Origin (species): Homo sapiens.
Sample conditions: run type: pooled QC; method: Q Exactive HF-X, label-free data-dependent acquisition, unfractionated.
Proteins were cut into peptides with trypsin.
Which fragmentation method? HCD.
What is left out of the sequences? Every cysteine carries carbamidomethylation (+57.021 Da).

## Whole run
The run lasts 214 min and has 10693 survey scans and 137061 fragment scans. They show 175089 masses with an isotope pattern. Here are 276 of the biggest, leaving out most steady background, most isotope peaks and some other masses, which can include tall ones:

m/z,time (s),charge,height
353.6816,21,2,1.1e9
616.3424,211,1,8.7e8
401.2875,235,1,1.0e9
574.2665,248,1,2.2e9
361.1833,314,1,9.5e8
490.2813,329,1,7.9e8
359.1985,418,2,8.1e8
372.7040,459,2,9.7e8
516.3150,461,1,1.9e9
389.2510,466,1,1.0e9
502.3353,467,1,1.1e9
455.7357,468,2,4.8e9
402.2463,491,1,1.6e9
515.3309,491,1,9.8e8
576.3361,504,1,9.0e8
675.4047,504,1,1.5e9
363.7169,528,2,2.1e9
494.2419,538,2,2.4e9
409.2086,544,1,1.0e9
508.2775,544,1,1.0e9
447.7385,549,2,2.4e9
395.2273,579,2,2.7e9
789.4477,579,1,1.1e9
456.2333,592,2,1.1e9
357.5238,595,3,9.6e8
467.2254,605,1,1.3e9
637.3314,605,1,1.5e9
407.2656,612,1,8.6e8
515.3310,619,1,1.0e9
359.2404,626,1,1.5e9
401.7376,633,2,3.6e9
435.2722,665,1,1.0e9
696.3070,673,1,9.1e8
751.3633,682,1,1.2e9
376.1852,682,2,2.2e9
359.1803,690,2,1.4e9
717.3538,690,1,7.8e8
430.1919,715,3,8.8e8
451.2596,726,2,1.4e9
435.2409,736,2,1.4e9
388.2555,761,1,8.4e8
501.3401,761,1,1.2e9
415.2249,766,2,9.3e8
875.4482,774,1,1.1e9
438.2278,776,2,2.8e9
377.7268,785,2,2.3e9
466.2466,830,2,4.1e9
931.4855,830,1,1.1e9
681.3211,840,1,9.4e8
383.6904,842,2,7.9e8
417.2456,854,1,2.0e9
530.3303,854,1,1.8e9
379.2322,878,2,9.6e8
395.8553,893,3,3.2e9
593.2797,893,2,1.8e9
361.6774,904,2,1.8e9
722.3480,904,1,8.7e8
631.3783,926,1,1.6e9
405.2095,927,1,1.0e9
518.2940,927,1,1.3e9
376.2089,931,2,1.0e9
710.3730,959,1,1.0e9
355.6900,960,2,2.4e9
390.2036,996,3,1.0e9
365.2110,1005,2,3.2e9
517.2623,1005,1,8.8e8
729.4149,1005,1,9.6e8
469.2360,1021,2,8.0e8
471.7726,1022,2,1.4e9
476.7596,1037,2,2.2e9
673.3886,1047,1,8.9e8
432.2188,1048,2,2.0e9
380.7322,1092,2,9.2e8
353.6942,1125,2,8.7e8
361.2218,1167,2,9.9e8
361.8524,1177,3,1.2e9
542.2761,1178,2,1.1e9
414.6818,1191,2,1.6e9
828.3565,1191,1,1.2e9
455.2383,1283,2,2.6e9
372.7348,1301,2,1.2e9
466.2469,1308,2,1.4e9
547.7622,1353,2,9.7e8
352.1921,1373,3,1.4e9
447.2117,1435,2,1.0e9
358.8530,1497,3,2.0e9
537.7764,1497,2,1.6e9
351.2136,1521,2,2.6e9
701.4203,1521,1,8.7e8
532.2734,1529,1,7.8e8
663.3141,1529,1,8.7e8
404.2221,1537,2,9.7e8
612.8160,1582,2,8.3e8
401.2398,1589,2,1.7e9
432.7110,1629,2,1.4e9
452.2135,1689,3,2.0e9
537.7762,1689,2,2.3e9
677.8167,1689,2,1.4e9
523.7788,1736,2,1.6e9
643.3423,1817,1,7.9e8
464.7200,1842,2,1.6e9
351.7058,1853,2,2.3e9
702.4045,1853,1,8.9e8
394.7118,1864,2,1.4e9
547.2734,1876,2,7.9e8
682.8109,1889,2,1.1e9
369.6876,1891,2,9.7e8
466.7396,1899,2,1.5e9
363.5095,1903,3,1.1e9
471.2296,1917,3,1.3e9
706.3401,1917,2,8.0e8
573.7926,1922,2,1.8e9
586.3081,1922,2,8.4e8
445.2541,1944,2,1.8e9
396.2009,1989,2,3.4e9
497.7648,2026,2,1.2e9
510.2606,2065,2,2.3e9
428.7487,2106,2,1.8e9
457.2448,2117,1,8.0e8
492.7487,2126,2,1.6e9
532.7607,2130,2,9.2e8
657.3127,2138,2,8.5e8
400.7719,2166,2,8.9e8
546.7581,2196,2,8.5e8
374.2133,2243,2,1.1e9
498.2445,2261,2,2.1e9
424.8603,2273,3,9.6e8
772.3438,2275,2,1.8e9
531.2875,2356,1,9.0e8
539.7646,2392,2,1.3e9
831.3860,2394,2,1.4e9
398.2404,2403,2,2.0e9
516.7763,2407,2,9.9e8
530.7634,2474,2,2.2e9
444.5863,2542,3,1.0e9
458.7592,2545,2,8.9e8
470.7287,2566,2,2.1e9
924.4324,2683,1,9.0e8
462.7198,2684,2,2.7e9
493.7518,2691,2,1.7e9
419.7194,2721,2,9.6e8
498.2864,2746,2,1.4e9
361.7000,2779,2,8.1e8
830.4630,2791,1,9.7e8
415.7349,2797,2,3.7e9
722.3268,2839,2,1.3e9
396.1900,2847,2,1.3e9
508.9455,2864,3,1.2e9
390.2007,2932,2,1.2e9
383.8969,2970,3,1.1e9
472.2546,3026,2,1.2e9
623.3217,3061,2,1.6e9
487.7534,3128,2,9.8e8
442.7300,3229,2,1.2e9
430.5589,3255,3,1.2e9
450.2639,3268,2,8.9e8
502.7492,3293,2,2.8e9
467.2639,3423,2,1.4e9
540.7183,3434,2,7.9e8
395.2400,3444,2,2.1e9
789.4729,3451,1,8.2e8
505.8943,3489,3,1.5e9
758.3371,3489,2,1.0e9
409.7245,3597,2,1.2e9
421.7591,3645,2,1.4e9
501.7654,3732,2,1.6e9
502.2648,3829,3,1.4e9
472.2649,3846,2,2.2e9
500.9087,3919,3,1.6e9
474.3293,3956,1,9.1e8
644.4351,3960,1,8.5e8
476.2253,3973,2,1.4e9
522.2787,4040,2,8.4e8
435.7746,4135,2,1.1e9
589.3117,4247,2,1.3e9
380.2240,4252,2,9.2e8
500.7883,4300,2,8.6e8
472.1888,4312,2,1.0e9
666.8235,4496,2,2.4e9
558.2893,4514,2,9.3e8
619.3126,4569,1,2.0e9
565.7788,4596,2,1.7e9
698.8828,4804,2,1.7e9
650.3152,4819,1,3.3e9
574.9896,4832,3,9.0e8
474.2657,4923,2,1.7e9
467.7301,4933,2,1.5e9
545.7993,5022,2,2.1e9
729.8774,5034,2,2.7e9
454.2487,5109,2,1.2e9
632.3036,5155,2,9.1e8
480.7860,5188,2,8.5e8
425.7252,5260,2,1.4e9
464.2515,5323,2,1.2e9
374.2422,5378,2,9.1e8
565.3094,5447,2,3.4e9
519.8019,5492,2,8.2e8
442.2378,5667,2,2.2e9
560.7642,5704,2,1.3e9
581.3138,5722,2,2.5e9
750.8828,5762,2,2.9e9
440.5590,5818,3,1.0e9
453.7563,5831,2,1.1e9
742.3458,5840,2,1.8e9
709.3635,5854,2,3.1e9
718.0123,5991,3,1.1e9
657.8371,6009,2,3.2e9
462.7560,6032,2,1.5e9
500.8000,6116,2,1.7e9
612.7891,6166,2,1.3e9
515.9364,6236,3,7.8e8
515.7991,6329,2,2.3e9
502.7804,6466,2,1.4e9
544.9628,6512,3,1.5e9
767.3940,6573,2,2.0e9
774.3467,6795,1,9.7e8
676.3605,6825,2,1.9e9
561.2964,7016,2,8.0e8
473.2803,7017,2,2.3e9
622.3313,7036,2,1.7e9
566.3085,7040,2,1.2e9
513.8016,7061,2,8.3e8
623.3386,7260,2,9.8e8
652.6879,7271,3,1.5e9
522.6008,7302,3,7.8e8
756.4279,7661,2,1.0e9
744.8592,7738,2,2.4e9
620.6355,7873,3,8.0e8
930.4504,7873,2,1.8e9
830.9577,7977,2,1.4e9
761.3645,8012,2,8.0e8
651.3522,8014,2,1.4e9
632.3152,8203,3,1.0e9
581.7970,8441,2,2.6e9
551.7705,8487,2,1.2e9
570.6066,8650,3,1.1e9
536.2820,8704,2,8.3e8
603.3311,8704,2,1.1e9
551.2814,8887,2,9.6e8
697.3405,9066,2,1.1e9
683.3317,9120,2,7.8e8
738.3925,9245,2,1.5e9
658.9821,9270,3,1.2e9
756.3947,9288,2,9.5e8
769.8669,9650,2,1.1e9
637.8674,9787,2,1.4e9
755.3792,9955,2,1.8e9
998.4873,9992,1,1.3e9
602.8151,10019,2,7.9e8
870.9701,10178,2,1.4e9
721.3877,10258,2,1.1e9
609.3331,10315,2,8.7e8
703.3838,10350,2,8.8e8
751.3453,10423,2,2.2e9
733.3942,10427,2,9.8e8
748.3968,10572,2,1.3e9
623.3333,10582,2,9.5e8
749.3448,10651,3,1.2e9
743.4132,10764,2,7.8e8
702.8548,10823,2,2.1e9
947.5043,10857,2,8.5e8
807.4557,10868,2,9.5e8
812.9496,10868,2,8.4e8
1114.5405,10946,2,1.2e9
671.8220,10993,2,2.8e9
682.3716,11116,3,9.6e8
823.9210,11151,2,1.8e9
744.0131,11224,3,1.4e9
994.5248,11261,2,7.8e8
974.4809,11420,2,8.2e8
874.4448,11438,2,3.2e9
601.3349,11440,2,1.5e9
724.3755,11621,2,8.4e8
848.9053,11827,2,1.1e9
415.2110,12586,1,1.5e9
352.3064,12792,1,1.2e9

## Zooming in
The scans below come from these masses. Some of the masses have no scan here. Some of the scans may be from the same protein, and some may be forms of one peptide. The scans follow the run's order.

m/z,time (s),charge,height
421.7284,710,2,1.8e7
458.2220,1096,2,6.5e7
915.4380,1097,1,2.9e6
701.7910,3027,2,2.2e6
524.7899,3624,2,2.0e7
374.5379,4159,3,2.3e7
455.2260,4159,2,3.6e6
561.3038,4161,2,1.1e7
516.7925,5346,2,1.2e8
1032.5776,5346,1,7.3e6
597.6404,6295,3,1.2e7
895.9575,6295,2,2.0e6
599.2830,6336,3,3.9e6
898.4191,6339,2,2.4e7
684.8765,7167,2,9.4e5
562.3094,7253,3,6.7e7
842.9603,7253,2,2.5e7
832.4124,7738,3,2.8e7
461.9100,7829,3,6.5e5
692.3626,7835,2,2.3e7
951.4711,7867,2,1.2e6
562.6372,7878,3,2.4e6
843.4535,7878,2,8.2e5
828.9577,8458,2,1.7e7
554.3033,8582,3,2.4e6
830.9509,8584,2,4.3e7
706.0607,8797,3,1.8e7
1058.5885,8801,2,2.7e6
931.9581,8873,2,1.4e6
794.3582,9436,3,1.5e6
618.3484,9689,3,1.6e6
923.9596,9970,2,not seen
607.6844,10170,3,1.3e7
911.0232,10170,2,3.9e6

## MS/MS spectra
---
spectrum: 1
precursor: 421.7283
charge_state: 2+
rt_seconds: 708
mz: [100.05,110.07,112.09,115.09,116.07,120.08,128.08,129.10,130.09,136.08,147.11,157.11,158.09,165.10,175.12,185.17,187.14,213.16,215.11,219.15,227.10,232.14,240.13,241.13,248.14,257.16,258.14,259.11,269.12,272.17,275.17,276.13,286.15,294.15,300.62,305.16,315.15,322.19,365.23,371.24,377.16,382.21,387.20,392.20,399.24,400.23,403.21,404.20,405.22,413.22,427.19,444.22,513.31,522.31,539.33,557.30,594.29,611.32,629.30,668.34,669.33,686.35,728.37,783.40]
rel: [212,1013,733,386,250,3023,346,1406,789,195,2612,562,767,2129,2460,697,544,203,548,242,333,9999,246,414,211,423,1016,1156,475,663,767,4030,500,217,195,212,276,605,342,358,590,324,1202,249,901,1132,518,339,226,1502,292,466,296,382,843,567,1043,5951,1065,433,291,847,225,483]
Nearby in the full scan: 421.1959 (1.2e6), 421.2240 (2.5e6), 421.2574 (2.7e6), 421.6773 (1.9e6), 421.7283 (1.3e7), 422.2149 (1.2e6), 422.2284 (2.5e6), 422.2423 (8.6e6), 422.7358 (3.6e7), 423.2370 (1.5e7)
Peak identities: [(175.12, "y1 +R"), (232.14, "y2 +G"), (444.22, "y4 +PD"), (557.30, "y5 +L"), (686.35, "y6 +E"), (286.15, "b2 +RE"), (399.24, "b3 +L"), (611.32, "b5 +PD"), (668.34, "b6 +G"), (157.11, "y1-H2O"), (158.09, "y1-NH3"), (215.11, "y2-NH3"), (427.19, "y4-NH3"), (269.12, "b2-NH3"), (382.21, "b3-NH3"), (240.13, "b4-NH3 2+"), (594.29, "b5-NH3"), (371.24, "a3"), (413.22, "prec-NH3 2+"), (112.09, "Imm-R-NH3")]
Likeliest peptide: RELPDGR
ID confidence: 99%
Alternatives: none in contention
Protein: Titin (TTN, Q8WZ42)

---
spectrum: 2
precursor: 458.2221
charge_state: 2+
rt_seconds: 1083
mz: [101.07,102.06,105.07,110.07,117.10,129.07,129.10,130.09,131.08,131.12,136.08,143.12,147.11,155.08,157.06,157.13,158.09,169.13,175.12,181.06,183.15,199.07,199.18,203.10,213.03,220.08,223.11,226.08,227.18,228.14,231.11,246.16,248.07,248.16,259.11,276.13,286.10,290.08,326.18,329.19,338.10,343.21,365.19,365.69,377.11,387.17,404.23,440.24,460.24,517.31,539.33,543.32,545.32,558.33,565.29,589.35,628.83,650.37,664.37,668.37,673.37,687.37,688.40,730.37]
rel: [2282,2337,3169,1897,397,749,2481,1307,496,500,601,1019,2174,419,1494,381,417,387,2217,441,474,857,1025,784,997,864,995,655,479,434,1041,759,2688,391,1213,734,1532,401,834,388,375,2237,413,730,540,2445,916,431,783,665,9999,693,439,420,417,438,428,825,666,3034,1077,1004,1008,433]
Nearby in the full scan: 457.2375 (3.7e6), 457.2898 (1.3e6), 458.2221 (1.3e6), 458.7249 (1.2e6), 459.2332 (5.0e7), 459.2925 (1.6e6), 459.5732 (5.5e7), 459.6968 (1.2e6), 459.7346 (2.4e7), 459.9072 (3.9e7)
Peak identities: [(175.12, "y1 +R"), (246.16, "y2 +A"), (343.21, "y3 +P"), (539.33, "y5 +PV"), (668.37, "y6 +E"), (248.07, "b2 +SC"), (377.11, "b3 +E"), (158.09, "y1-NH3"), (326.18, "y3-NH3"), (650.37, "y6-H2O"), (220.08, "a2"), (102.06, "Imm-E")]
Likeliest peptide: SCEPVPAR
ID confidence: 98%
Alternatives: none in contention
Protein: Titin (TTN, Q8WZ42)

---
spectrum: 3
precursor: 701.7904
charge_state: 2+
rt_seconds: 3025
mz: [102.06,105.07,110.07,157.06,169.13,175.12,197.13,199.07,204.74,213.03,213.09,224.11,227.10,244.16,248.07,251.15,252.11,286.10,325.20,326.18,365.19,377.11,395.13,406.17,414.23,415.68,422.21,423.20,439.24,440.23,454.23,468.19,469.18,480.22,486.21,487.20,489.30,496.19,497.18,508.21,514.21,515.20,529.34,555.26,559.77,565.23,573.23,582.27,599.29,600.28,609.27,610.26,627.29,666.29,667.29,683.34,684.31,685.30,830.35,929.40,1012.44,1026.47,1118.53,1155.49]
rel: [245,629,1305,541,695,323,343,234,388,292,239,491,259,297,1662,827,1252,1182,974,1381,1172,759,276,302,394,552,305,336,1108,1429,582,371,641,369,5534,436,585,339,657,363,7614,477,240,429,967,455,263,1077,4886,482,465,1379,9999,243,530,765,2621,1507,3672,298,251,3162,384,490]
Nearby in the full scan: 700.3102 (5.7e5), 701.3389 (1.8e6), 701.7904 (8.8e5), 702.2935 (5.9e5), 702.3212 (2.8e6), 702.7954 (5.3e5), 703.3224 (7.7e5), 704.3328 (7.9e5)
Compared with scan 2, this peptide measures about 487.14 Da heavier. The peaks in common include that scan's b2 and b3. Shifted by that mass: scan 2's y3 to 830.35 (y7 here), y5 to 1026.47 (y9 here), y6 to 1155.49 (y10 here).
Peak identities: [(830.35, "y7"), (415.68, "y7 2+"), (929.40, "y8 +V"), (1026.47, "y9 +P"), (1155.49, "y10 +E"), (248.07, "b2 +SC"), (377.11, "b3 +E"), (573.23, "b5 +PV"), (1012.44, "b9"), (555.26, "b10 2+ +P"), (102.06, "Imm-E")]
Likeliest peptide: SCEPVPARDPCD
ID confidence: 99%
Alternatives: none in contention
Protein: Titin (TTN, Q8WZ42)

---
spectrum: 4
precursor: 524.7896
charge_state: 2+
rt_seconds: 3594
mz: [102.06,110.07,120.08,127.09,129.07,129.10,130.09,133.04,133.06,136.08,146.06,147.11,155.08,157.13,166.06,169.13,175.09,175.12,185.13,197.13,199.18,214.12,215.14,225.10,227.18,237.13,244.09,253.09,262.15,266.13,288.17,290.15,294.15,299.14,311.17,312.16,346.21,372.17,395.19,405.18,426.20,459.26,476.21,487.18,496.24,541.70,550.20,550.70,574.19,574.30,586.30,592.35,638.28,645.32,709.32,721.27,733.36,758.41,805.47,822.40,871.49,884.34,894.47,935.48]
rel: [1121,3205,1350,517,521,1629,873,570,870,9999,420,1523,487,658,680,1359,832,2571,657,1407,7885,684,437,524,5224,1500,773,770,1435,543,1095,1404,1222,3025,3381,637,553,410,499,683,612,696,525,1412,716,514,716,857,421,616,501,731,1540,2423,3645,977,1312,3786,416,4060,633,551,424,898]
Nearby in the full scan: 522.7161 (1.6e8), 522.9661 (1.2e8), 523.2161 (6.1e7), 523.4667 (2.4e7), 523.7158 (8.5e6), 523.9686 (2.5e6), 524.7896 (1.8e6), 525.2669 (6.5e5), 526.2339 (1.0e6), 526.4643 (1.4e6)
Peak identities: [(147.11, "y1 +K"), (294.15, "y2 +M(ox)"), (638.28, "y5 +DTQ"), (709.32, "y6 +A"), (822.40, "y7 +I"), (935.48, "y8 +L"), (227.18, "b2 +IL"), (129.10, "y1-H2O"), (130.09, "y1-NH3"), (405.18, "y3-NH3"), (459.26, "y4-CH4SO"), (645.32, "y6-CH4SO"), (758.41, "y7-CH4SO"), (871.49, "y8-CH4SO"), (199.18, "a2")]
Likeliest peptide: ILIADTQM(ox)K
ID confidence: 99%
Alternatives: none in contention
Protein: Titin (TTN, Q8WZ42)

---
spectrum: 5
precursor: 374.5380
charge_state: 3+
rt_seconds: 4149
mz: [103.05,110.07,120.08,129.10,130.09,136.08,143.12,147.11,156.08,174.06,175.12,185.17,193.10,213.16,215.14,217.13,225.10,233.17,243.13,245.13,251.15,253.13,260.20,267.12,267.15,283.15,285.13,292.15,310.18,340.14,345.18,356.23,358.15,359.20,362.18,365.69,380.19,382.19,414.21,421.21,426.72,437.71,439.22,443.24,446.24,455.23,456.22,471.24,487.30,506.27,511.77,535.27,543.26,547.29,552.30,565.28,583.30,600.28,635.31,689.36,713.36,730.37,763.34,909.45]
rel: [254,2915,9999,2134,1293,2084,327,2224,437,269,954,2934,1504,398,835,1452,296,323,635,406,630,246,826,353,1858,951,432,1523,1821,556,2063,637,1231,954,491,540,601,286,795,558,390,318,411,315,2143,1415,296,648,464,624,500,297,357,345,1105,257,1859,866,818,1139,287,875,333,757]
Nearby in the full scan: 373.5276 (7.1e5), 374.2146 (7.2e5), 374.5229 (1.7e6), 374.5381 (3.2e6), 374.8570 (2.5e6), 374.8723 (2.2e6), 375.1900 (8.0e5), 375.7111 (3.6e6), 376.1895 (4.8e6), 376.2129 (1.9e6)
Peak identities: [(147.11, "y1 +K"), (310.18, "y2 +Y"), (439.22, "y3 +E"), (552.30, "y4 +L"), (689.36, "y5 +H"), (345.18, "y5 2+"), (426.72, "y6 2+ +Y"), (909.45, "y7 +G"), (455.23, "y7 2+"), (511.77, "y8 2+ +I"), (213.16, "b2 +VI"), (129.10, "y1-H2O"), (130.09, "y1-NH3"), (421.21, "y3-H2O"), (535.27, "y4-NH3"), (185.17, "a2"), (358.15, "int(GYH)"), (362.18, "int(HLE-H2O)"), (380.19, "int(HLE)"), (414.21, "int(YHL)"), (471.24, "int(IGYH)"), (543.26, "int(YHLE)"), (110.07, "Imm-H"), (136.08, "Imm-Y")]
Likeliest peptide: VIGYHLEYK
ID confidence: 99%
Alternatives: none in contention
Protein: Titin (TTN, Q8WZ42)

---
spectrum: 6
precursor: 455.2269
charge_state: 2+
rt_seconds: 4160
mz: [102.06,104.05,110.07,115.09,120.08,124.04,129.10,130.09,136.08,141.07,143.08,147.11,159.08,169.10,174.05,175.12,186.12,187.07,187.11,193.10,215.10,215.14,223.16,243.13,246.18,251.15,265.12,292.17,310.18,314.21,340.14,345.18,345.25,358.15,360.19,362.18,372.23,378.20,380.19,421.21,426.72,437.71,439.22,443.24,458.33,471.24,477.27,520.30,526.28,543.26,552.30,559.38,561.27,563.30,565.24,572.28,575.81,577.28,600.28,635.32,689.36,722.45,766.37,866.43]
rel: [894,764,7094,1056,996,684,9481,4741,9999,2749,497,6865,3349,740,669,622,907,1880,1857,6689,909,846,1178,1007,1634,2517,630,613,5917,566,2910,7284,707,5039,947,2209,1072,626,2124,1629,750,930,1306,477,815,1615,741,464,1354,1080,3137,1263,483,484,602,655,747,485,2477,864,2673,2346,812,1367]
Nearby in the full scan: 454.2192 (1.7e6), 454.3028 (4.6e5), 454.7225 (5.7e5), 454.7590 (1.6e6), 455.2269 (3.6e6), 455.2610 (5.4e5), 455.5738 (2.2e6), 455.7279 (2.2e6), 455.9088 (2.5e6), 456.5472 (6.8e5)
Relative to scan 5, the neutral mass is about 212.15 Da lighter. The two peak together, so the shorter may have broken off the longer in the ion source. Shared peaks include scan 5's y1, y2, y3, y4, y5, y5 2+ and y6 2+.
Peak identities: [(147.11, "y1 +K"), (310.18, "y2 +Y"), (439.22, "y3 +E"), (552.30, "y4 +L"), (689.36, "y5 +H"), (345.18, "y5 2+"), (426.72, "y6 2+ +Y"), (358.15, "b3 +GYH"), (471.24, "b4 +L"), (600.28, "b5 +E"), (129.10, "y1-H2O"), (130.09, "y1-NH3"), (292.17, "y2-H2O"), (421.21, "y3-H2O"), (340.14, "b3-H2O"), (193.10, "a2"), (443.24, "a4"), (572.28, "a5"), (215.14, "int(LE-CO)"), (223.16, "int(HL-CO)"), (243.13, "int(LE)"), (251.15, "int(HL)"), (362.18, "int(HLE-H2O)"), (380.19, "int(HLE)"), (543.26, "int(YHLE)"), (102.06, "Imm-E"), (110.07, "Imm-H"), (136.08, "Imm-Y")]
Likeliest peptide: GYHLEYK
ID confidence: 99%
Alternatives: none in contention
Protein: Titin (TTN, Q8WZ42)

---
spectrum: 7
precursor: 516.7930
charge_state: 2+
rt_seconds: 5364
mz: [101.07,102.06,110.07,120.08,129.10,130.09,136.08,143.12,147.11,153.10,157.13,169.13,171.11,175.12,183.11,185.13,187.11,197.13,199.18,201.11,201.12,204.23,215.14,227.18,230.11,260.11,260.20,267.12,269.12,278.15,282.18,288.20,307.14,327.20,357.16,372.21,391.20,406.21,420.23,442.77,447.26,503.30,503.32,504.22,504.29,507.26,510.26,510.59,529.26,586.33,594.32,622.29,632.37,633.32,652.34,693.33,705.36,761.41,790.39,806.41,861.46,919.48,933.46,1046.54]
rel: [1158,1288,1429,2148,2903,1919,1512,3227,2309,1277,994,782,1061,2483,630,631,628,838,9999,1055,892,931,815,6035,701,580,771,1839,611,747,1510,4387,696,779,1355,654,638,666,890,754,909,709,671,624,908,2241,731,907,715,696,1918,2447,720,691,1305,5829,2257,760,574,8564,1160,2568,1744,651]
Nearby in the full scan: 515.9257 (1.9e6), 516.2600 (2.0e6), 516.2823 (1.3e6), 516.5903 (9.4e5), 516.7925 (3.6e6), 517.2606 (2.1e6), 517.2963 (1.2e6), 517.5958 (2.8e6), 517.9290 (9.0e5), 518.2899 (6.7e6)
Compared with scan 4, the neutral mass is about 15.99 Da lighter. The peaks in common include scan 4's b2 and y1. Shifted by that mass: that scan's y2 to 278.15, y5 to 622.29, y6 to 693.33, y7 to 806.41.
Peak identities: [(147.11, "y1 +K"), (278.15, "y2 +M"), (406.21, "y3 +Q"), (507.26, "y4 +T"), (622.29, "y5 +D"), (693.33, "y6 +A"), (806.41, "y7 +I"), (227.18, "b2 +IL"), (129.10, "y1-H2O"), (130.09, "y1-NH3"), (199.18, "a2"), (157.13, "int(IA-CO)"), (185.13, "int(IA)"), (230.11, "int(TQ)"), (260.11, "int(QM)"), (101.07, "Imm-Q")]
Likeliest peptide: ILIADTQMK
ID confidence: 99%
Alternatives: none in contention
Protein: Titin (TTN, Q8WZ42)

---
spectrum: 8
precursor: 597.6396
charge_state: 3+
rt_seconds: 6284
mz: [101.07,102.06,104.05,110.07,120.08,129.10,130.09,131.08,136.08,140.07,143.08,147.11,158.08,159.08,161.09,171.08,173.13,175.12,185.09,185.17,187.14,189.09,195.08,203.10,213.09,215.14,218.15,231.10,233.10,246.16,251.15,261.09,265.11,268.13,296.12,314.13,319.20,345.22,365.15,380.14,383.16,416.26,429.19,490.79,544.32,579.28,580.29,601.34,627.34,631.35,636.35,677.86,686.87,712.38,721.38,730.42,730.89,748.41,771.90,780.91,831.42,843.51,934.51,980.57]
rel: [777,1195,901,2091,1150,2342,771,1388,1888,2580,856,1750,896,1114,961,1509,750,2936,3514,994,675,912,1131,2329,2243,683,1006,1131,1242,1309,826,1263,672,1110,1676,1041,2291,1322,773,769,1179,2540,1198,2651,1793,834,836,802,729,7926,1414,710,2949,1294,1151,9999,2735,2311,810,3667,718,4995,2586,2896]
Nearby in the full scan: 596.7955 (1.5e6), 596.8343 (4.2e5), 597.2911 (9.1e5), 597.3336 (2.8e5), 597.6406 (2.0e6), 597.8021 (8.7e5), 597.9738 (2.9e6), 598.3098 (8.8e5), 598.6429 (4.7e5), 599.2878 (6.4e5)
Peak identities: [(175.12, "y1 +R"), (246.16, "y2 +A"), (345.22, "y3 +V"), (416.26, "y4 +A"), (544.32, "y5 +Q"), (631.35, "y6 +S"), (730.42, "y7 +V"), (843.51, "y8 +I"), (980.57, "y9 +H"), (490.79, "y9 2+"), (636.35, "y11 2+ +TW(kyn)"), (686.87, "y12 2+ +T"), (780.91, "y14 2+ +TS"), (231.10, "b2 +ET"), (627.34, "y11-H2O 2+"), (677.86, "y12-H2O 2+"), (721.38, "y13-H2O 2+"), (213.09, "b2-H2O"), (314.13, "b3-H2O"), (102.06, "a1"), (203.10, "a2"), (161.09, "int(TS-CO)"), (171.08, "int(TS-H2O)"), (189.09, "int(TS)"), (251.15, "int(HI)"), (429.19, "int(TW(kyn)H)"), (101.07, "Imm-Q"), (110.07, "Imm-H")]
Likeliest peptide: ETTSTTW(kyn)HIVSQAVAR
ID confidence: 90%
Alternatives: none in contention
Protein: Titin (TTN, Q8WZ42)

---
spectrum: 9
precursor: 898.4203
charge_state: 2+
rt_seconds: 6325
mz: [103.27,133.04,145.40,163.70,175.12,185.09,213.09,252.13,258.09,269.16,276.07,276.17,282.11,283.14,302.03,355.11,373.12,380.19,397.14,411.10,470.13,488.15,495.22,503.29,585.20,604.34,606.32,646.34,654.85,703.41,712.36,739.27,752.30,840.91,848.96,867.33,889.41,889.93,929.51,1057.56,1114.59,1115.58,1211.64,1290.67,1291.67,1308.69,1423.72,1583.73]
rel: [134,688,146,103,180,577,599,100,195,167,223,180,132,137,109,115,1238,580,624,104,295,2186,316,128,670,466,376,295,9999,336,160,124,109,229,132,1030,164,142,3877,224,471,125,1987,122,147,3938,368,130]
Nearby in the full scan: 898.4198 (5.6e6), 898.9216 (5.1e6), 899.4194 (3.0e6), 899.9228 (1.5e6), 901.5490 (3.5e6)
Peak identities: [(175.12, "y1 +R"), (276.17, "y2 +T"), (503.29, "y4 +NI"), (604.34, "y5 +T"), (703.41, "y6 +V"), (929.51, "y8 +PE"), (1057.56, "y9 +Q"), (1114.59, "y10 +G"), (1211.64, "y11 +P"), (606.32, "y11 2+"), (1308.69, "y12 +P"), (654.85, "y12 2+"), (1423.72, "y13 +D"), (712.36, "y13 2+"), (840.91, "y15 2+ +PC"), (213.09, "b2 +DP"), (373.12, "b3 +C"), (488.15, "b4 +D"), (585.20, "b5 +P"), (739.27, "b7 +PG"), (867.33, "b8 +Q"), (1290.67, "y12-H2O"), (1291.67, "y12-NH3"), (646.34, "y12-NH3 2+"), (355.11, "b3-H2O"), (185.09, "a2"), (889.41, "prec-H2O 2+"), (252.13, "int(PPG)"), (258.09, "int(PC)"), (276.07, "int(CD)"), (283.14, "int(PGQ)"), (380.19, "int(PPGQ)"), (133.04, "Imm-C(cam)")]
Likeliest peptide: DPCDPPGQPEVTNITR
ID confidence: 99%
Alternatives: none in contention
Protein: Titin (TTN, Q8WZ42)

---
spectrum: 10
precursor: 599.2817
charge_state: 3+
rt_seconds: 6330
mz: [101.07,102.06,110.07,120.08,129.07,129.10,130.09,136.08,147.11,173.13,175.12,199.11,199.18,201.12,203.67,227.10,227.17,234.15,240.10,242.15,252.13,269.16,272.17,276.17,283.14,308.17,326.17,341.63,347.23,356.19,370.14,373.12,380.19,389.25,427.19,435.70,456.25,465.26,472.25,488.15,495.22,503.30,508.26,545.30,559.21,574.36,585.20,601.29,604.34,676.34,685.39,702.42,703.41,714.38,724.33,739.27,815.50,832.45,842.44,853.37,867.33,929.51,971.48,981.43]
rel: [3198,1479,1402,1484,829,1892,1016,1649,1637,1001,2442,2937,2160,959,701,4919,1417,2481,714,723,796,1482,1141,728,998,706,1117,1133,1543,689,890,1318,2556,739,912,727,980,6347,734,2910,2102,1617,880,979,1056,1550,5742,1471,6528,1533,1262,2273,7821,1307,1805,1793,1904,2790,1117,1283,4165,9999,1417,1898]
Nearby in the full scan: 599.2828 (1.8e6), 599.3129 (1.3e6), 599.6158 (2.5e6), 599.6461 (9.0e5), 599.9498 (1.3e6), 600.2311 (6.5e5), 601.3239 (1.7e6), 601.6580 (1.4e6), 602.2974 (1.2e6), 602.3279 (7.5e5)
Same neutral mass as scan 9, at another charge and at about the same time. The peaks in common include that scan's b7, b8, y1, y2, y4, y5, y6 and y8.
Peak identities: [(175.12, "y1 +R"), (276.17, "y2 +T"), (389.25, "y3 +I"), (503.30, "y4 +N"), (604.34, "y5 +T"), (703.41, "y6 +V"), (832.45, "y7 +E"), (929.51, "y8 +P"), (465.26, "y8 2+"), (373.12, "b3 +DPC"), (488.15, "b4 +D"), (585.20, "b5 +P"), (739.27, "b7 +PG"), (867.33, "b8 +Q"), (685.39, "y6-H2O"), (456.25, "y8-H2O 2+"), (173.13, "int(VT-CO)"), (199.11, "int(PE-CO)"), (201.12, "int(VT)"), (227.10, "int(PE)"), (252.13, "int(PPG)"), (283.14, "int(PGQ)"), (326.17, "int(PEV)"), (380.19, "int(PPGQ)"), (101.07, "Imm-Q"), (102.06, "Imm-E")]
Likeliest peptide: DPCDPPGQPEVTNITR
ID confidence: 98%
Alternatives: none in contention
Protein: Titin (TTN, Q8WZ42)

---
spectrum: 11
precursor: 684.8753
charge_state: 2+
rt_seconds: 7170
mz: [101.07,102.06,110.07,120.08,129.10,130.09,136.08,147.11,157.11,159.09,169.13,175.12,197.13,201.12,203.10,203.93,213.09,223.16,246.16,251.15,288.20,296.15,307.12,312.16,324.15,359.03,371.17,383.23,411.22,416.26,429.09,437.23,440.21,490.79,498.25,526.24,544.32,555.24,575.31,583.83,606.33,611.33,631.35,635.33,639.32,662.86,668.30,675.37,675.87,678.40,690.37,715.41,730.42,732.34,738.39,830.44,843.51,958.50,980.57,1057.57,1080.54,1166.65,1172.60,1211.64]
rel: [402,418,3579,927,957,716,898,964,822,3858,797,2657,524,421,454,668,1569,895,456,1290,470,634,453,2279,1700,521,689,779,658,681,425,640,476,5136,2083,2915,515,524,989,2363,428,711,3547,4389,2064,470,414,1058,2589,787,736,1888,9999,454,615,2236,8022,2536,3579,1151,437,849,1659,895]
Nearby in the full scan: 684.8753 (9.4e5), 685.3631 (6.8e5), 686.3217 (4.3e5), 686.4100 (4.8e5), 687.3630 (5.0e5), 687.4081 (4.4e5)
Relative to scan 8, this peptide measures about 422.16 Da lighter. Recurring here: that scan's y2, y4, y5, y6, y7, y8, y9 and y9 2+.
Peak identities: [(175.12, "y1 +R"), (246.16, "y2 +A"), (416.26, "y4 +AV"), (544.32, "y5 +Q"), (631.35, "y6 +S"), (730.42, "y7 +V"), (843.51, "y8 +I"), (980.57, "y9 +H"), (490.79, "y9 2+"), (1166.65, "y10 +W"), (583.83, "y10 2+"), (203.10, "b2 +TT"), (526.24, "b4 +WH"), (639.32, "b5 +I"), (738.39, "b6 +V"), (157.11, "y1-H2O"), (575.31, "y10-NH3 2+"), (371.17, "b3-H2O"), (498.25, "a4"), (611.33, "a5"), (675.87, "prec-H2O 2+"), (223.16, "int(HI-CO)"), (251.15, "int(HI)"), (296.15, "int(WH-CO)"), (324.15, "int(WH)"), (437.23, "int(WHI)"), (101.07, "Imm-Q"), (110.07, "Imm-H"), (159.09, "Imm-W")]
Likeliest peptide: TTWHIVSQAVAR
ID confidence: 99%
Alternatives: none in contention
Protein: Titin (TTN, Q8WZ42)

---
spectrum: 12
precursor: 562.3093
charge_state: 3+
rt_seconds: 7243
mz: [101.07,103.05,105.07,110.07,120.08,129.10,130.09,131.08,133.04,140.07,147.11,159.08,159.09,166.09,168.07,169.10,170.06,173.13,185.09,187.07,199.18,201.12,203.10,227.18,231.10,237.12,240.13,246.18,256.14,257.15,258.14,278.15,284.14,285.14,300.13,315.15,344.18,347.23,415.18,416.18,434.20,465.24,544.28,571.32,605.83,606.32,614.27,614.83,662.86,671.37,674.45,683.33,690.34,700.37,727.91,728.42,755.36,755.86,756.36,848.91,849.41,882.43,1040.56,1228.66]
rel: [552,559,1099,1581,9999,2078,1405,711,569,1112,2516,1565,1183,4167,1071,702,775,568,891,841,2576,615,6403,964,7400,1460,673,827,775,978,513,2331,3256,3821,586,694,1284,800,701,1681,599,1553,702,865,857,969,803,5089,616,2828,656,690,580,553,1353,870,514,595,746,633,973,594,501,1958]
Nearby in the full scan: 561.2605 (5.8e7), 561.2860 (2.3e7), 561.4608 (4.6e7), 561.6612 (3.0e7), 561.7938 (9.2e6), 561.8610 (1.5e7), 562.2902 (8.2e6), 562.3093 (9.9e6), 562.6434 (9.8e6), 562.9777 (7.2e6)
Peak identities: [(147.11, "y1 +K"), (246.18, "y2 +V"), (347.23, "y3 +T"), (674.45, "y6 +TLL"), (571.32, "y10 2+"), (1228.66, "y11 +S"), (614.83, "y11 2+"), (671.37, "y12 2+ +I"), (727.91, "y13 2+ +I"), (231.10, "b2 +TE"), (344.18, "b3 +I"), (129.10, "y1-H2O"), (130.09, "y1-NH3"), (605.83, "y11-H2O 2+"), (606.32, "y11-NH3 2+"), (662.86, "y12-NH3 2+"), (203.10, "a2"), (110.07, "Imm-H")]
Likeliest peptide: TEIISTDNHTLLTVK
ID confidence: 99%
Alternatives: none in contention
Protein: Titin (TTN, Q8WZ42)

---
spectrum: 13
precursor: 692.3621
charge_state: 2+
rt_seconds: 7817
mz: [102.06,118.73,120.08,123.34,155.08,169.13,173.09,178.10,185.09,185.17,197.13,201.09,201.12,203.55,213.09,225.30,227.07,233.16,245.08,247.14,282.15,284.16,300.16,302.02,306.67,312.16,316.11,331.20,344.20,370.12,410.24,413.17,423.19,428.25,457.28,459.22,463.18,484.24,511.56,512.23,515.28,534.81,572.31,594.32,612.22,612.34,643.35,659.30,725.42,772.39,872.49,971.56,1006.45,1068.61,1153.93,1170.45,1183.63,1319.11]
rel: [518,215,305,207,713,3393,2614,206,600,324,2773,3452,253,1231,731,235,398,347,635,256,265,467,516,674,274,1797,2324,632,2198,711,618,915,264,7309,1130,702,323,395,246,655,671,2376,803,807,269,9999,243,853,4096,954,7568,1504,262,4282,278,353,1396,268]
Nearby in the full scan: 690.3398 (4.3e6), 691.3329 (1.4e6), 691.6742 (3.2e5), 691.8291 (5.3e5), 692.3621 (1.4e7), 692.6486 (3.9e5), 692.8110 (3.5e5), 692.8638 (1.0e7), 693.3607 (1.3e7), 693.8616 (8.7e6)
Peak identities: [(331.20, "y3 +PSK"), (428.25, "y4 +P"), (515.28, "y5 +S"), (612.34, "y6 +P"), (306.67, "y6 2+"), (725.42, "y7 +L"), (872.49, "y8 +F"), (971.56, "y9 +V"), (1068.61, "y10 +P"), (534.81, "y10 2+"), (1183.63, "y11 +D"), (201.09, "b2 +AE"), (316.11, "b3 +D"), (413.17, "b4 +P"), (512.23, "b5 +V"), (659.30, "b6 +F"), (772.39, "b7 +L"), (410.24, "y4-H2O"), (594.32, "y6-H2O"), (173.09, "a2"), (169.13, "int(PV-CO)"), (185.09, "int(PS)"), (197.13, "int(PV)"), (213.09, "int(DP)"), (227.07, "int(ED-H2O)"), (245.08, "int(ED)"), (247.14, "int(VF)"), (282.15, "int(PSP)"), (312.16, "int(DPV)"), (344.20, "int(PVF)"), (457.28, "int(PVFL)"), (459.22, "int(DPVF)"), (102.06, "Imm-E"), (120.08, "Imm-F")]
Likeliest peptide: AEDPVFLPSPPSK
ID confidence: 99%
Alternatives: none in contention
Protein: Titin (TTN, Q8WZ42)

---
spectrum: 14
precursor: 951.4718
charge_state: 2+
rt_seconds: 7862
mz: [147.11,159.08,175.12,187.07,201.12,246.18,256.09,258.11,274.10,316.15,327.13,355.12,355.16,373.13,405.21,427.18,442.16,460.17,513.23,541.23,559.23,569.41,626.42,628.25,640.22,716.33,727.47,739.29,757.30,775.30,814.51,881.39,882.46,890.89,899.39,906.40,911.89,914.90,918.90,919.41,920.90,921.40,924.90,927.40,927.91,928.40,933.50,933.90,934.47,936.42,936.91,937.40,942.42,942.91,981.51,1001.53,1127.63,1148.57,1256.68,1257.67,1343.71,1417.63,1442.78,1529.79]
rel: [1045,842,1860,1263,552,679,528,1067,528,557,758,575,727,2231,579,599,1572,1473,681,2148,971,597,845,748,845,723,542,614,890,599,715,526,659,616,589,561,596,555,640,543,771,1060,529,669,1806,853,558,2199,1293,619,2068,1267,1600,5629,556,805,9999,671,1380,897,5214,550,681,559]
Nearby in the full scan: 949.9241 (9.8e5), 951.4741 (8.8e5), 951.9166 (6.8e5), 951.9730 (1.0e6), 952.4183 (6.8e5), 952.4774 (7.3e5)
Peak identities: [(147.11, "y1 +K"), (246.18, "y2 +V"), (569.41, "y5 +PII"), (626.42, "y6 +G"), (727.47, "y7 +T"), (814.51, "y8 +S"), (1127.63, "y11 +PSE"), (1256.68, "y12 +E"), (1343.71, "y13 +S"), (1442.78, "y14 +V"), (1529.79, "y15 +S"), (187.07, "b2 +N(deam)A"), (258.11, "b3 +A"), (373.13, "b4 +D"), (460.17, "b5 +S"), (559.23, "b6 +V"), (775.30, "b8 +SE"), (355.12, "b4-H2O"), (442.16, "b5-H2O"), (541.23, "b6-H2O"), (628.25, "b7-H2O"), (757.30, "b8-H2O"), (159.08, "a2"), (256.09, "int(ADS-H2O)"), (274.10, "int(ADS)"), (316.15, "int(VSE)")]
Likeliest peptide: N(deam)AADSVSEPSESTGPIIVK
ID confidence: 98%
Alternatives: none in contention
Protein: Titin (TTN, Q8WZ42)

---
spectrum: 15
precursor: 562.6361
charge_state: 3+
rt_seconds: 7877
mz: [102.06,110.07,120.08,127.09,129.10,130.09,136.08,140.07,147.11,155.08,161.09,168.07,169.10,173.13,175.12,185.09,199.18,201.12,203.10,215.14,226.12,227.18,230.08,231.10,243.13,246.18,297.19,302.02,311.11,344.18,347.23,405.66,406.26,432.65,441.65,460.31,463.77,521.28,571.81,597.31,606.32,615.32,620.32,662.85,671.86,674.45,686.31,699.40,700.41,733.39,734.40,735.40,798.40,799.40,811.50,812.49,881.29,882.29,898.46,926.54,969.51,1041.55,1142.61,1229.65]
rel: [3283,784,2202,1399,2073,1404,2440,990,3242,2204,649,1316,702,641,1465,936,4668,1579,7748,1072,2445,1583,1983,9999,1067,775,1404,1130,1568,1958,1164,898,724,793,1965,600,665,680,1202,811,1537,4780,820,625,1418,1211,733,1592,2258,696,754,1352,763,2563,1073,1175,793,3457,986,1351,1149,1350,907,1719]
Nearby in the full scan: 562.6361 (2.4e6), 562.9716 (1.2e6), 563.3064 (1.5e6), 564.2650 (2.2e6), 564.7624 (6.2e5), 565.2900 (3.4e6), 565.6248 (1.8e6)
Compared with scan 12, the neutral mass is about 0.98 Da heavier. Shared peaks include that scan's b2, b3, y1, y2, y3 and y6. Shifted by that mass, divided by the ion's charge: scan 12's y10 2+ to 571.81, y11 to 1229.65, y11 2+ to 615.32, y12 2+ to 671.86.
Peak identities: [(147.11, "y1 +K"), (246.18, "y2 +V"), (347.23, "y3 +T"), (460.31, "y4 +L"), (674.45, "y6 +TL"), (811.50, "y7 +H"), (406.26, "y7 2+"), (926.54, "y8 +N(deam)"), (463.77, "y8 2+"), (1041.55, "y9 +D"), (521.28, "y9 2+"), (1142.61, "y10 +T"), (571.81, "y10 2+"), (1229.65, "y11 +S"), (615.32, "y11 2+"), (671.86, "y12 2+ +I"), (231.10, "b2 +TE"), (344.18, "b3 +I"), (129.10, "y1-H2O"), (130.09, "y1-NH3"), (606.32, "y11-H2O 2+"), (662.85, "y12-H2O 2+"), (203.10, "a2"), (173.13, "int(IS-CO)"), (199.18, "int(II-CO)"), (201.12, "int(IS)"), (215.14, "int(TL)"), (227.18, "int(II)"), (243.13, "int(EI)"), (102.06, "Imm-E"), (110.07, "Imm-H")]
Likeliest peptide: TEIISTDN(deam)HTLLTVK
ID confidence: 99%
Alternatives: none in contention
Protein: Titin (TTN, Q8WZ42)

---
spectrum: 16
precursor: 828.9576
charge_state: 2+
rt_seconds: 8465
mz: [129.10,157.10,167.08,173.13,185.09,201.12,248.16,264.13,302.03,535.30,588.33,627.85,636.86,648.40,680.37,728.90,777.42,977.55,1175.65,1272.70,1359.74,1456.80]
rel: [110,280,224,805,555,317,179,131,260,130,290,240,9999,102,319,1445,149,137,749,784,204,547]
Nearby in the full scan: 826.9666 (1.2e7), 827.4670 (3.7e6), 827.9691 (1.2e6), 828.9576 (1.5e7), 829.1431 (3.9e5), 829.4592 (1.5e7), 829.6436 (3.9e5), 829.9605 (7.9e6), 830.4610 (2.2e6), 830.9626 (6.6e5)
Peak identities: [(248.16, "y2 +TK"), (535.30, "y5 +TSV"), (648.40, "y6 +I"), (977.55, "y9 +SLE"), (1175.65, "y11 +PT"), (588.33, "y11 2+"), (1272.70, "y12 +P"), (636.86, "y12 2+"), (1359.74, "y13 +S"), (1456.80, "y14 +P"), (728.90, "y14 2+"), (201.12, "b2 +TV"), (680.37, "b7"), (129.10, "y1-H2O"), (627.85, "y12-H2O 2+"), (173.13, "a2"), (157.10, "int(PS-CO)"), (167.08, "int(PS-H2O)"), (185.09, "int(PS)")]
Likeliest peptide: TVPSPPTSLEITSVTK
ID confidence: 99%
Alternatives: none in contention
Protein: Titin (TTN, Q8WZ42)

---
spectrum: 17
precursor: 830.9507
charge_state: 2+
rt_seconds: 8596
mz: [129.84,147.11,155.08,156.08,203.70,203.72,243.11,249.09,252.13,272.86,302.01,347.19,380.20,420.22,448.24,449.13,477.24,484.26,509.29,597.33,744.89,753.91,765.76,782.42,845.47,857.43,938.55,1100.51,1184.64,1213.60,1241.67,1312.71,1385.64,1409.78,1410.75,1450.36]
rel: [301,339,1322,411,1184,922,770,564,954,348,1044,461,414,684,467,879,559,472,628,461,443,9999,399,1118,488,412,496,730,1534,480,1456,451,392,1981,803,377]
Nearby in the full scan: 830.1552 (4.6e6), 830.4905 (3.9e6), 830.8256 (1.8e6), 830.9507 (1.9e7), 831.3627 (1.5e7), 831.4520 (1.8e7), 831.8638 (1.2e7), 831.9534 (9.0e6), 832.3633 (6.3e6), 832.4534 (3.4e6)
Peak identities: [(147.11, "y1 +K"), (347.19, "y3 +AE"), (448.24, "y4 +T"), (845.47, "y8"), (1184.64, "y11 +PLE"), (1241.67, "y12 +G"), (1312.71, "y13 +A"), (1409.78, "y14 +P"), (753.91, "y15 2+ +P"), (782.42, "y16 2+ +G"), (155.08, "b2 +PG"), (252.13, "b3 +P"), (420.22, "b5 +PA"), (477.24, "b6 +G")]
Likeliest peptide: PGPPAGPLEINGLTAEK
ID confidence: 99%
Alternatives: none in contention
Protein: Titin (TTN, Q8WZ42)

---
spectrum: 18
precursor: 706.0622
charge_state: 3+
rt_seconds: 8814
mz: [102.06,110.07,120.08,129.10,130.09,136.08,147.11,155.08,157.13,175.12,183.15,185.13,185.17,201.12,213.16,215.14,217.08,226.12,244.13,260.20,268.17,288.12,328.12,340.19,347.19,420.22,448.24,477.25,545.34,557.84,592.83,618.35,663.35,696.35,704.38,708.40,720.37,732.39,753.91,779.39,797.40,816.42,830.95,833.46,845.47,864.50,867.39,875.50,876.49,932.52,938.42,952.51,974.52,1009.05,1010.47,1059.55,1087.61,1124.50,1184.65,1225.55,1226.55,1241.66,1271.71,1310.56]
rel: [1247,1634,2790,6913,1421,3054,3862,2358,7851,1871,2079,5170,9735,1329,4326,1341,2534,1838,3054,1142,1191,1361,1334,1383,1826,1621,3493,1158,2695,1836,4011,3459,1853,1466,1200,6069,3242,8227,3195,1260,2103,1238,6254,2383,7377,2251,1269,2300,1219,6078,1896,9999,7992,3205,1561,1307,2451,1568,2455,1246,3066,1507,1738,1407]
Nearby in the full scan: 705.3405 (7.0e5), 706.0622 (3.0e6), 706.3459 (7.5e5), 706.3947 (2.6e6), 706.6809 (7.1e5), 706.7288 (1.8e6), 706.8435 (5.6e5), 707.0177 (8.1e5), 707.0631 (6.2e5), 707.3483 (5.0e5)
Relative to scan 17, this peptide measures about 455.28 Da heavier. Shared peaks include scan 17's y1, y3, y4, y8, y11 and y15 2+. Moved by the same mass: scan 17's b5 to 875.50 (b9 here), b6 to 932.52 (b10 here).
Peak identities: [(147.11, "y1 +K"), (347.19, "y3 +AE"), (448.24, "y4 +T"), (618.35, "y6 +GL"), (732.39, "y7 +N"), (845.47, "y8 +I"), (974.52, "y9 +E"), (1087.61, "y10 +L"), (1184.65, "y11 +P"), (592.83, "y11 2+"), (753.91, "y15 2+"), (830.95, "y17 2+ +PG"), (952.51, "y19 2+ +DK"), (1009.05, "y20 2+ +L"), (213.16, "b2 +VL"), (875.50, "b9"), (932.52, "b10 +G"), (1271.71, "b13 +PLE"), (129.10, "y1-H2O"), (130.09, "y1-NH3"), (268.17, "b5-H2O 2+"), (876.49, "b18-H2O 2+"), (185.17, "a2"), (155.08, "int(PG)"), (215.14, "int(LT)"), (226.12, "int(PAG)"), (244.13, "int(DK)"), (340.19, "int(PLE)"), (420.22, "int(PGPPA)"), (477.25, "int(PGPPAG)"), (102.06, "Imm-E")]
Likeliest peptide: VLDKPGPPAGPLEINGLTAEK
ID confidence: 99%
Alternatives: none in contention
Protein: Titin (TTN, Q8WZ42)

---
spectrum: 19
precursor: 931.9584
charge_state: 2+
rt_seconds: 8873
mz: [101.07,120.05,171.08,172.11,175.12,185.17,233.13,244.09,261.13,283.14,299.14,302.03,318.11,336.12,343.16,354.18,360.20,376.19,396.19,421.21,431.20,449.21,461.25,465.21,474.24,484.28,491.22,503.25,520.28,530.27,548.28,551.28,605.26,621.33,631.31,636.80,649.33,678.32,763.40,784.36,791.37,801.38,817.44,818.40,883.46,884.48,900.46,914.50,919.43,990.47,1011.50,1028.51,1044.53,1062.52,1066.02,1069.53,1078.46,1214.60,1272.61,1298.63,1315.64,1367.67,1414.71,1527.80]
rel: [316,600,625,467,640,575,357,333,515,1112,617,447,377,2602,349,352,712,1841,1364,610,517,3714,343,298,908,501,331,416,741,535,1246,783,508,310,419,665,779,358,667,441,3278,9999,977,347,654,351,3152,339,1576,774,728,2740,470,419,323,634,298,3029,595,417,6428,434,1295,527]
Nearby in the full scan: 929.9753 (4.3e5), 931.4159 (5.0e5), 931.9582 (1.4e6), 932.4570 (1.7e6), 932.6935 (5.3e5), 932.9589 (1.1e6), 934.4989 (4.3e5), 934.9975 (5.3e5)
Peak identities: [(175.12, "y1 +R"), (376.19, "y4 +GGS"), (491.22, "y5 +D"), (605.26, "y6 +N"), (801.38, "y8 +PV"), (900.46, "y9 +V"), (1028.51, "y10 +Q"), (1214.60, "y11 +W"), (1315.64, "y12 +T"), (1414.71, "y13 +V"), (1527.80, "y14 +L"), (336.12, "b3 +STM(ox)"), (449.21, "b4 +L"), (548.28, "b5 +V"), (649.33, "b6 +T"), (1062.52, "b9 +WQV"), (784.36, "y8-NH3"), (1298.63, "y12-NH3"), (171.08, "b2-H2O"), (318.11, "b3-H2O"), (431.20, "b4-H2O"), (484.28, "b5-CH4SO"), (530.27, "b5-H2O"), (631.31, "b6-H2O"), (1044.53, "b9-H2O"), (421.21, "a4"), (520.28, "a5"), (233.13, "int(M(ox)L-CO)"), (261.13, "int(M(ox)L)"), (360.20, "int(M(ox)LV)"), (101.07, "Imm-Q")]
Likeliest peptide: STM(ox)LVTWQVPVNDGGSR
ID confidence: 99%
Alternatives: none in contention
Protein: Titin (TTN, Q8WZ42)

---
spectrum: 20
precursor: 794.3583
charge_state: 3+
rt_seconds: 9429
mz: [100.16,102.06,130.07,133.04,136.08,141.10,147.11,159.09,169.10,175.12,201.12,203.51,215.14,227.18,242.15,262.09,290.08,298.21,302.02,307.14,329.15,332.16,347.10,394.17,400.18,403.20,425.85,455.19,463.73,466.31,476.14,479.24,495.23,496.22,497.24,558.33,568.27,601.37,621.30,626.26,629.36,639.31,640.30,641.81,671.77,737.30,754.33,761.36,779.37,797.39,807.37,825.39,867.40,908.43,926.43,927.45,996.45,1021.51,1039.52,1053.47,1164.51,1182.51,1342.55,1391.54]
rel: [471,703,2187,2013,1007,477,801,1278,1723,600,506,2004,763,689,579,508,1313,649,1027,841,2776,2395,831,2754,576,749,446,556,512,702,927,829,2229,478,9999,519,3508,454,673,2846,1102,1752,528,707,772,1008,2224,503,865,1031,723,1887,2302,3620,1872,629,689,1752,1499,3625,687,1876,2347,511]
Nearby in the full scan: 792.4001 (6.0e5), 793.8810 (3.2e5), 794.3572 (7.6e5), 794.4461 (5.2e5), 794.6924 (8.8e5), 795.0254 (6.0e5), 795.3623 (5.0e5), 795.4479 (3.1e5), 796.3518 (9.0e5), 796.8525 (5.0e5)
Peak identities: [(147.11, "y1 +K"), (307.14, "y2 +C"), (394.17, "y3 +S"), (495.23, "y4 +T"), (626.26, "y5 +M"), (754.33, "y6 +Q"), (867.40, "y7 +L"), (996.45, "y8 +E"), (1053.47, "y9 +G"), (1182.51, "y10 +E"), (1342.55, "y11 +C"), (671.77, "y11 2+"), (455.19, "b4"), (568.27, "b5 +L"), (639.31, "b6 +A"), (825.39, "b7 +W"), (926.43, "b8 +T"), (463.73, "b8 2+"), (1039.52, "b9 +I"), (737.30, "y6-NH3"), (1164.51, "y10-H2O"), (621.30, "b6-H2O"), (807.37, "b7-H2O"), (908.43, "b8-H2O"), (1021.51, "b9-H2O"), (102.06, "a1"), (797.39, "a7"), (215.14, "int(TI)"), (242.15, "int(LQ)"), (262.09, "int(CE-CO)"), (290.08, "int(CE)"), (347.10, "int(CEG)"), (476.14, "int(CEGE)"), (133.04, "Imm-C(cam)"), (159.09, "Imm-W")]
Likeliest peptide: ETSHLAWTICEGELQMTSCK
ID confidence: 99%
Alternatives: none in contention
Protein: Titin (TTN, Q8WZ42)

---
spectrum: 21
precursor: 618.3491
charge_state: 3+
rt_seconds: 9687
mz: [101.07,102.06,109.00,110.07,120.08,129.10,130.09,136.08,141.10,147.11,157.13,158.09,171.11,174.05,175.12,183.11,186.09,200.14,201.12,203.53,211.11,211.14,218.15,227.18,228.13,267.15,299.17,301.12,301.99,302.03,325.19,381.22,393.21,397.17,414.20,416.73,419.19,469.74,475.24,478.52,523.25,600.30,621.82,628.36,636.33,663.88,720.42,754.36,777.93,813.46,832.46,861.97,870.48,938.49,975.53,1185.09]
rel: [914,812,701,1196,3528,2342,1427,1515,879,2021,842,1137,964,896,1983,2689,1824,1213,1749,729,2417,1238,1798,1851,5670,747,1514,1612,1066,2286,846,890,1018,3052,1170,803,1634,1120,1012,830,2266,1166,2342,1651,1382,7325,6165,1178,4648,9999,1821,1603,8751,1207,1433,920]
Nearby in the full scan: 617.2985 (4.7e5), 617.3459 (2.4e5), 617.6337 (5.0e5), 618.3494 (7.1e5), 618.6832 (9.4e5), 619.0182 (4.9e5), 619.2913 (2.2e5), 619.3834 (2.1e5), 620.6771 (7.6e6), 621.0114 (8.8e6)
Peak identities: [(147.11, "y1 +K"), (218.15, "y2 +A"), (523.25, "y4 +SW(diox)"), (636.33, "y5 +I"), (832.46, "y7 +PV"), (416.73, "y7 2+"), (628.36, "y11 2+"), (663.88, "y12 2+ +A"), (720.42, "y13 2+ +I"), (777.93, "y14 2+ +D"), (813.46, "y15 2+ +A"), (870.48, "y16 2+ +N"), (228.13, "b2 +IN"), (299.17, "b3 +A"), (414.20, "b4 +D"), (129.10, "y1-H2O"), (130.09, "y1-NH3"), (201.12, "y2-NH3"), (419.19, "y3-NH3"), (861.97, "y16-NH3 2+"), (211.11, "b2-NH3"), (397.17, "b4-NH3"), (200.14, "a2"), (158.09, "int(NA-CO)"), (186.09, "int(NA)"), (211.14, "int(PL)"), (301.12, "int(NAD)")]
Likeliest peptide: INADIAGRPLPVISW(diox)AK
ID confidence: 90%
Alternatives: none in contention
Protein: Titin (TTN, Q8WZ42)

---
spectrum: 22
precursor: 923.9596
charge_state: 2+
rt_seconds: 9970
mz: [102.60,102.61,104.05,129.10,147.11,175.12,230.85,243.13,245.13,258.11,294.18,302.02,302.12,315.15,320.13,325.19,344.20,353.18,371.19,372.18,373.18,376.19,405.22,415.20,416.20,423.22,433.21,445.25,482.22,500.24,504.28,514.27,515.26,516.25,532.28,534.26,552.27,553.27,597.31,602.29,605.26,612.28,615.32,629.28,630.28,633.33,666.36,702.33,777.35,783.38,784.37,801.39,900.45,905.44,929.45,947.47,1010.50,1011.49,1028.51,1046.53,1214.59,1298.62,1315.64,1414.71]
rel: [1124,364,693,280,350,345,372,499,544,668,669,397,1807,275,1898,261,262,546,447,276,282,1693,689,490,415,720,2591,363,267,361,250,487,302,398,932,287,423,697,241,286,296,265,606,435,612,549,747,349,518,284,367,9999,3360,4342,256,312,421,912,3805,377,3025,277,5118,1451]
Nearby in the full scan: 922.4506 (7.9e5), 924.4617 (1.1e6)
Against scan 19, the neutral mass is about 16.00 Da lighter. Shared peaks include scan 19's y4, y6, y8, y9, y10, y11, y12 and y13. Moved by the same mass: that scan's b3 to 320.13, b4 to 433.21, b5 to 532.28, b6 to 633.33, b9 to 1046.53.
Peak identities: [(175.12, "y1 +R"), (376.19, "y4 +GGS"), (605.26, "y6 +ND"), (801.39, "y8 +PV"), (900.45, "y9 +V"), (1028.51, "y10 +Q"), (1214.59, "y11 +W"), (1315.64, "y12 +T"), (1414.71, "y13 +V"), (320.13, "b3 +STM"), (433.21, "b4 +L"), (532.28, "b5 +V"), (633.33, "b6 +T"), (947.47, "b8 +WQ"), (1046.53, "b9 +V"), (783.38, "y8-H2O"), (1010.50, "y10-H2O"), (1011.49, "y10-NH3"), (1298.62, "y12-NH3"), (302.12, "b3-H2O"), (415.20, "b4-H2O"), (514.27, "b5-H2O"), (615.32, "b6-H2O"), (929.45, "b8-H2O"), (405.22, "a4"), (245.13, "int(ML)"), (315.15, "int(WQ)"), (325.19, "int(QVP)"), (344.20, "int(MLV)"), (416.20, "int(TWQ)"), (445.25, "int(TMLV)"), (515.26, "int(VTWQ)"), (104.05, "Imm-M")]
Likeliest peptide: STMLVTWQVPVNDGGSR
ID confidence: 99%
Alternatives: none in contention
Protein: Titin (TTN, Q8WZ42)

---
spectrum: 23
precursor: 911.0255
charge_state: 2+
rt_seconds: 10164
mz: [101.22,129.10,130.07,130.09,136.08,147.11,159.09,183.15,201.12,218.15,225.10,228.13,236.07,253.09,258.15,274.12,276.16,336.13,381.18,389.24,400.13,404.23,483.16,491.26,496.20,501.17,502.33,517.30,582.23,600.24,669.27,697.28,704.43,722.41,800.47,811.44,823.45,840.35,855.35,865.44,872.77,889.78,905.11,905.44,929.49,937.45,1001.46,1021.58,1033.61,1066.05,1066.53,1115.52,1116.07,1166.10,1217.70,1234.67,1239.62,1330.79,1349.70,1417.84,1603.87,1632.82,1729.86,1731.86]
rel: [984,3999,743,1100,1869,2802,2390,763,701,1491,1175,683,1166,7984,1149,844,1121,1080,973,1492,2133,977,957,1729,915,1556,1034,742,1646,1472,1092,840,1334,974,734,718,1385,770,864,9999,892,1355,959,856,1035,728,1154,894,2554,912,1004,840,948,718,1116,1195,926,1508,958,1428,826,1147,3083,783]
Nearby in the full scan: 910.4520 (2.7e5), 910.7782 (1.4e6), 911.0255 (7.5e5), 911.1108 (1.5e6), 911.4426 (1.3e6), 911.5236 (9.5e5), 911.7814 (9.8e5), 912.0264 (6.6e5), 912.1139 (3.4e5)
Against scan 21, the neutral mass is about 31.99 Da lighter. Recurring here: scan 21's b2, y1 and y2. Shifted by that mass, divided by the ion's charge: that scan's y4 to 491.26, y7 to 800.47, y13 2+ to 704.43.
Peak identities: [(147.11, "y1 +K"), (218.15, "y2 +A"), (404.23, "y3 +W"), (491.26, "y4 +S"), (800.47, "y7 +PVI"), (704.43, "y13 2+"), (228.13, "b2 +IN"), (811.44, "b8"), (1021.58, "b10 +PL"), (1217.70, "b12 +PV"), (1330.79, "b13 +I"), (129.10, "y1-H2O"), (130.09, "y1-NH3"), (201.12, "y2-NH3"), (159.09, "Imm-W")]
Likeliest peptide: INADIAGRPLPVISWAK
ID confidence: 99%
Alternatives: none in contention
Protein: Titin (TTN, Q8WZ42)

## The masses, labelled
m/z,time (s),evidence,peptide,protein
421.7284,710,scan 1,RELPDGR,TTN
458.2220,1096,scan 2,SCEPVPAR,TTN
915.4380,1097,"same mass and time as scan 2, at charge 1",SCEPVPAR,TTN
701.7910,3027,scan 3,SCEPVPARDPCD,TTN
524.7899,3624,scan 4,ILIADTQM(ox)K,TTN
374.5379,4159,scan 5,VIGYHLEYK,TTN
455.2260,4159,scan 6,GYHLEYK,TTN
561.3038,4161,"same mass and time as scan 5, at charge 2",VIGYHLEYK,TTN
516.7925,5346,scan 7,ILIADTQMK,TTN
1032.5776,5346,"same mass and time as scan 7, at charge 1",ILIADTQMK,TTN
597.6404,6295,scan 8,ETTSTTW(kyn)HIVSQAVAR,TTN
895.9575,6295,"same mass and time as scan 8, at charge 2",ETTSTTW(kyn)HIVSQAVAR,TTN
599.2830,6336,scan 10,DPCDPPGQPEVTNITR,TTN
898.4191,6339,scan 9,DPCDPPGQPEVTNITR,TTN
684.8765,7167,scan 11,TTWHIVSQAVAR,TTN
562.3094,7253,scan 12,TEIISTDNHTLLTVK,TTN
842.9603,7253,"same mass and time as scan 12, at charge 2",TEIISTDNHTLLTVK,TTN
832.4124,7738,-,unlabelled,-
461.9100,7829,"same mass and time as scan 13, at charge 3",AEDPVFLPSPPSK,TTN
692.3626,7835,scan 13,AEDPVFLPSPPSK,TTN
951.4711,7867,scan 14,N(deam)AADSVSEPSESTGPIIVK,TTN
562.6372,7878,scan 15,TEIISTDN(deam)HTLLTVK,TTN
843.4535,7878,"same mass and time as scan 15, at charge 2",TEIISTDN(deam)HTLLTVK,TTN
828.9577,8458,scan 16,TVPSPPTSLEITSVTK,TTN
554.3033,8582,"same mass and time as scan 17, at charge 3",PGPPAGPLEINGLTAEK,TTN
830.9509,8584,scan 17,PGPPAGPLEINGLTAEK,TTN
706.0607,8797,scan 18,VLDKPGPPAGPLEINGLTAEK,TTN
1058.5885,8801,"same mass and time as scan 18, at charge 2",VLDKPGPPAGPLEINGLTAEK,TTN
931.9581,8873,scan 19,STM(ox)LVTWQVPVNDGGSR,TTN
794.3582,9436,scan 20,ETSHLAWTICEGELQMTSCK,TTN
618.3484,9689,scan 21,INADIAGRPLPVISW(diox)AK,TTN
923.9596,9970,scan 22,STMLVTWQVPVNDGGSR,TTN
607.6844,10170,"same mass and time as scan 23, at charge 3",INADIAGRPLPVISWAK,TTN
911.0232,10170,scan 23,INADIAGRPLPVISWAK,TTN

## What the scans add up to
- Scans 1, 2, 3, 4, 5, 6, 7, 8, 9, 10, 11, 12, 13, 14, 15, 16, 17, 18, 19, 20, 21, 22 and 23: 18 peptides of Titin (TTN, Q8WZ42). These scans cover residues 26455-26470, 26528-26553, 26566-26574, 26602-26625, 26651-26657, 26690-26708, 26736-26752, 26763-26777, 26806-26826, 26851-26870, 26908-26923 and 27004-27016 of its 34350 residues.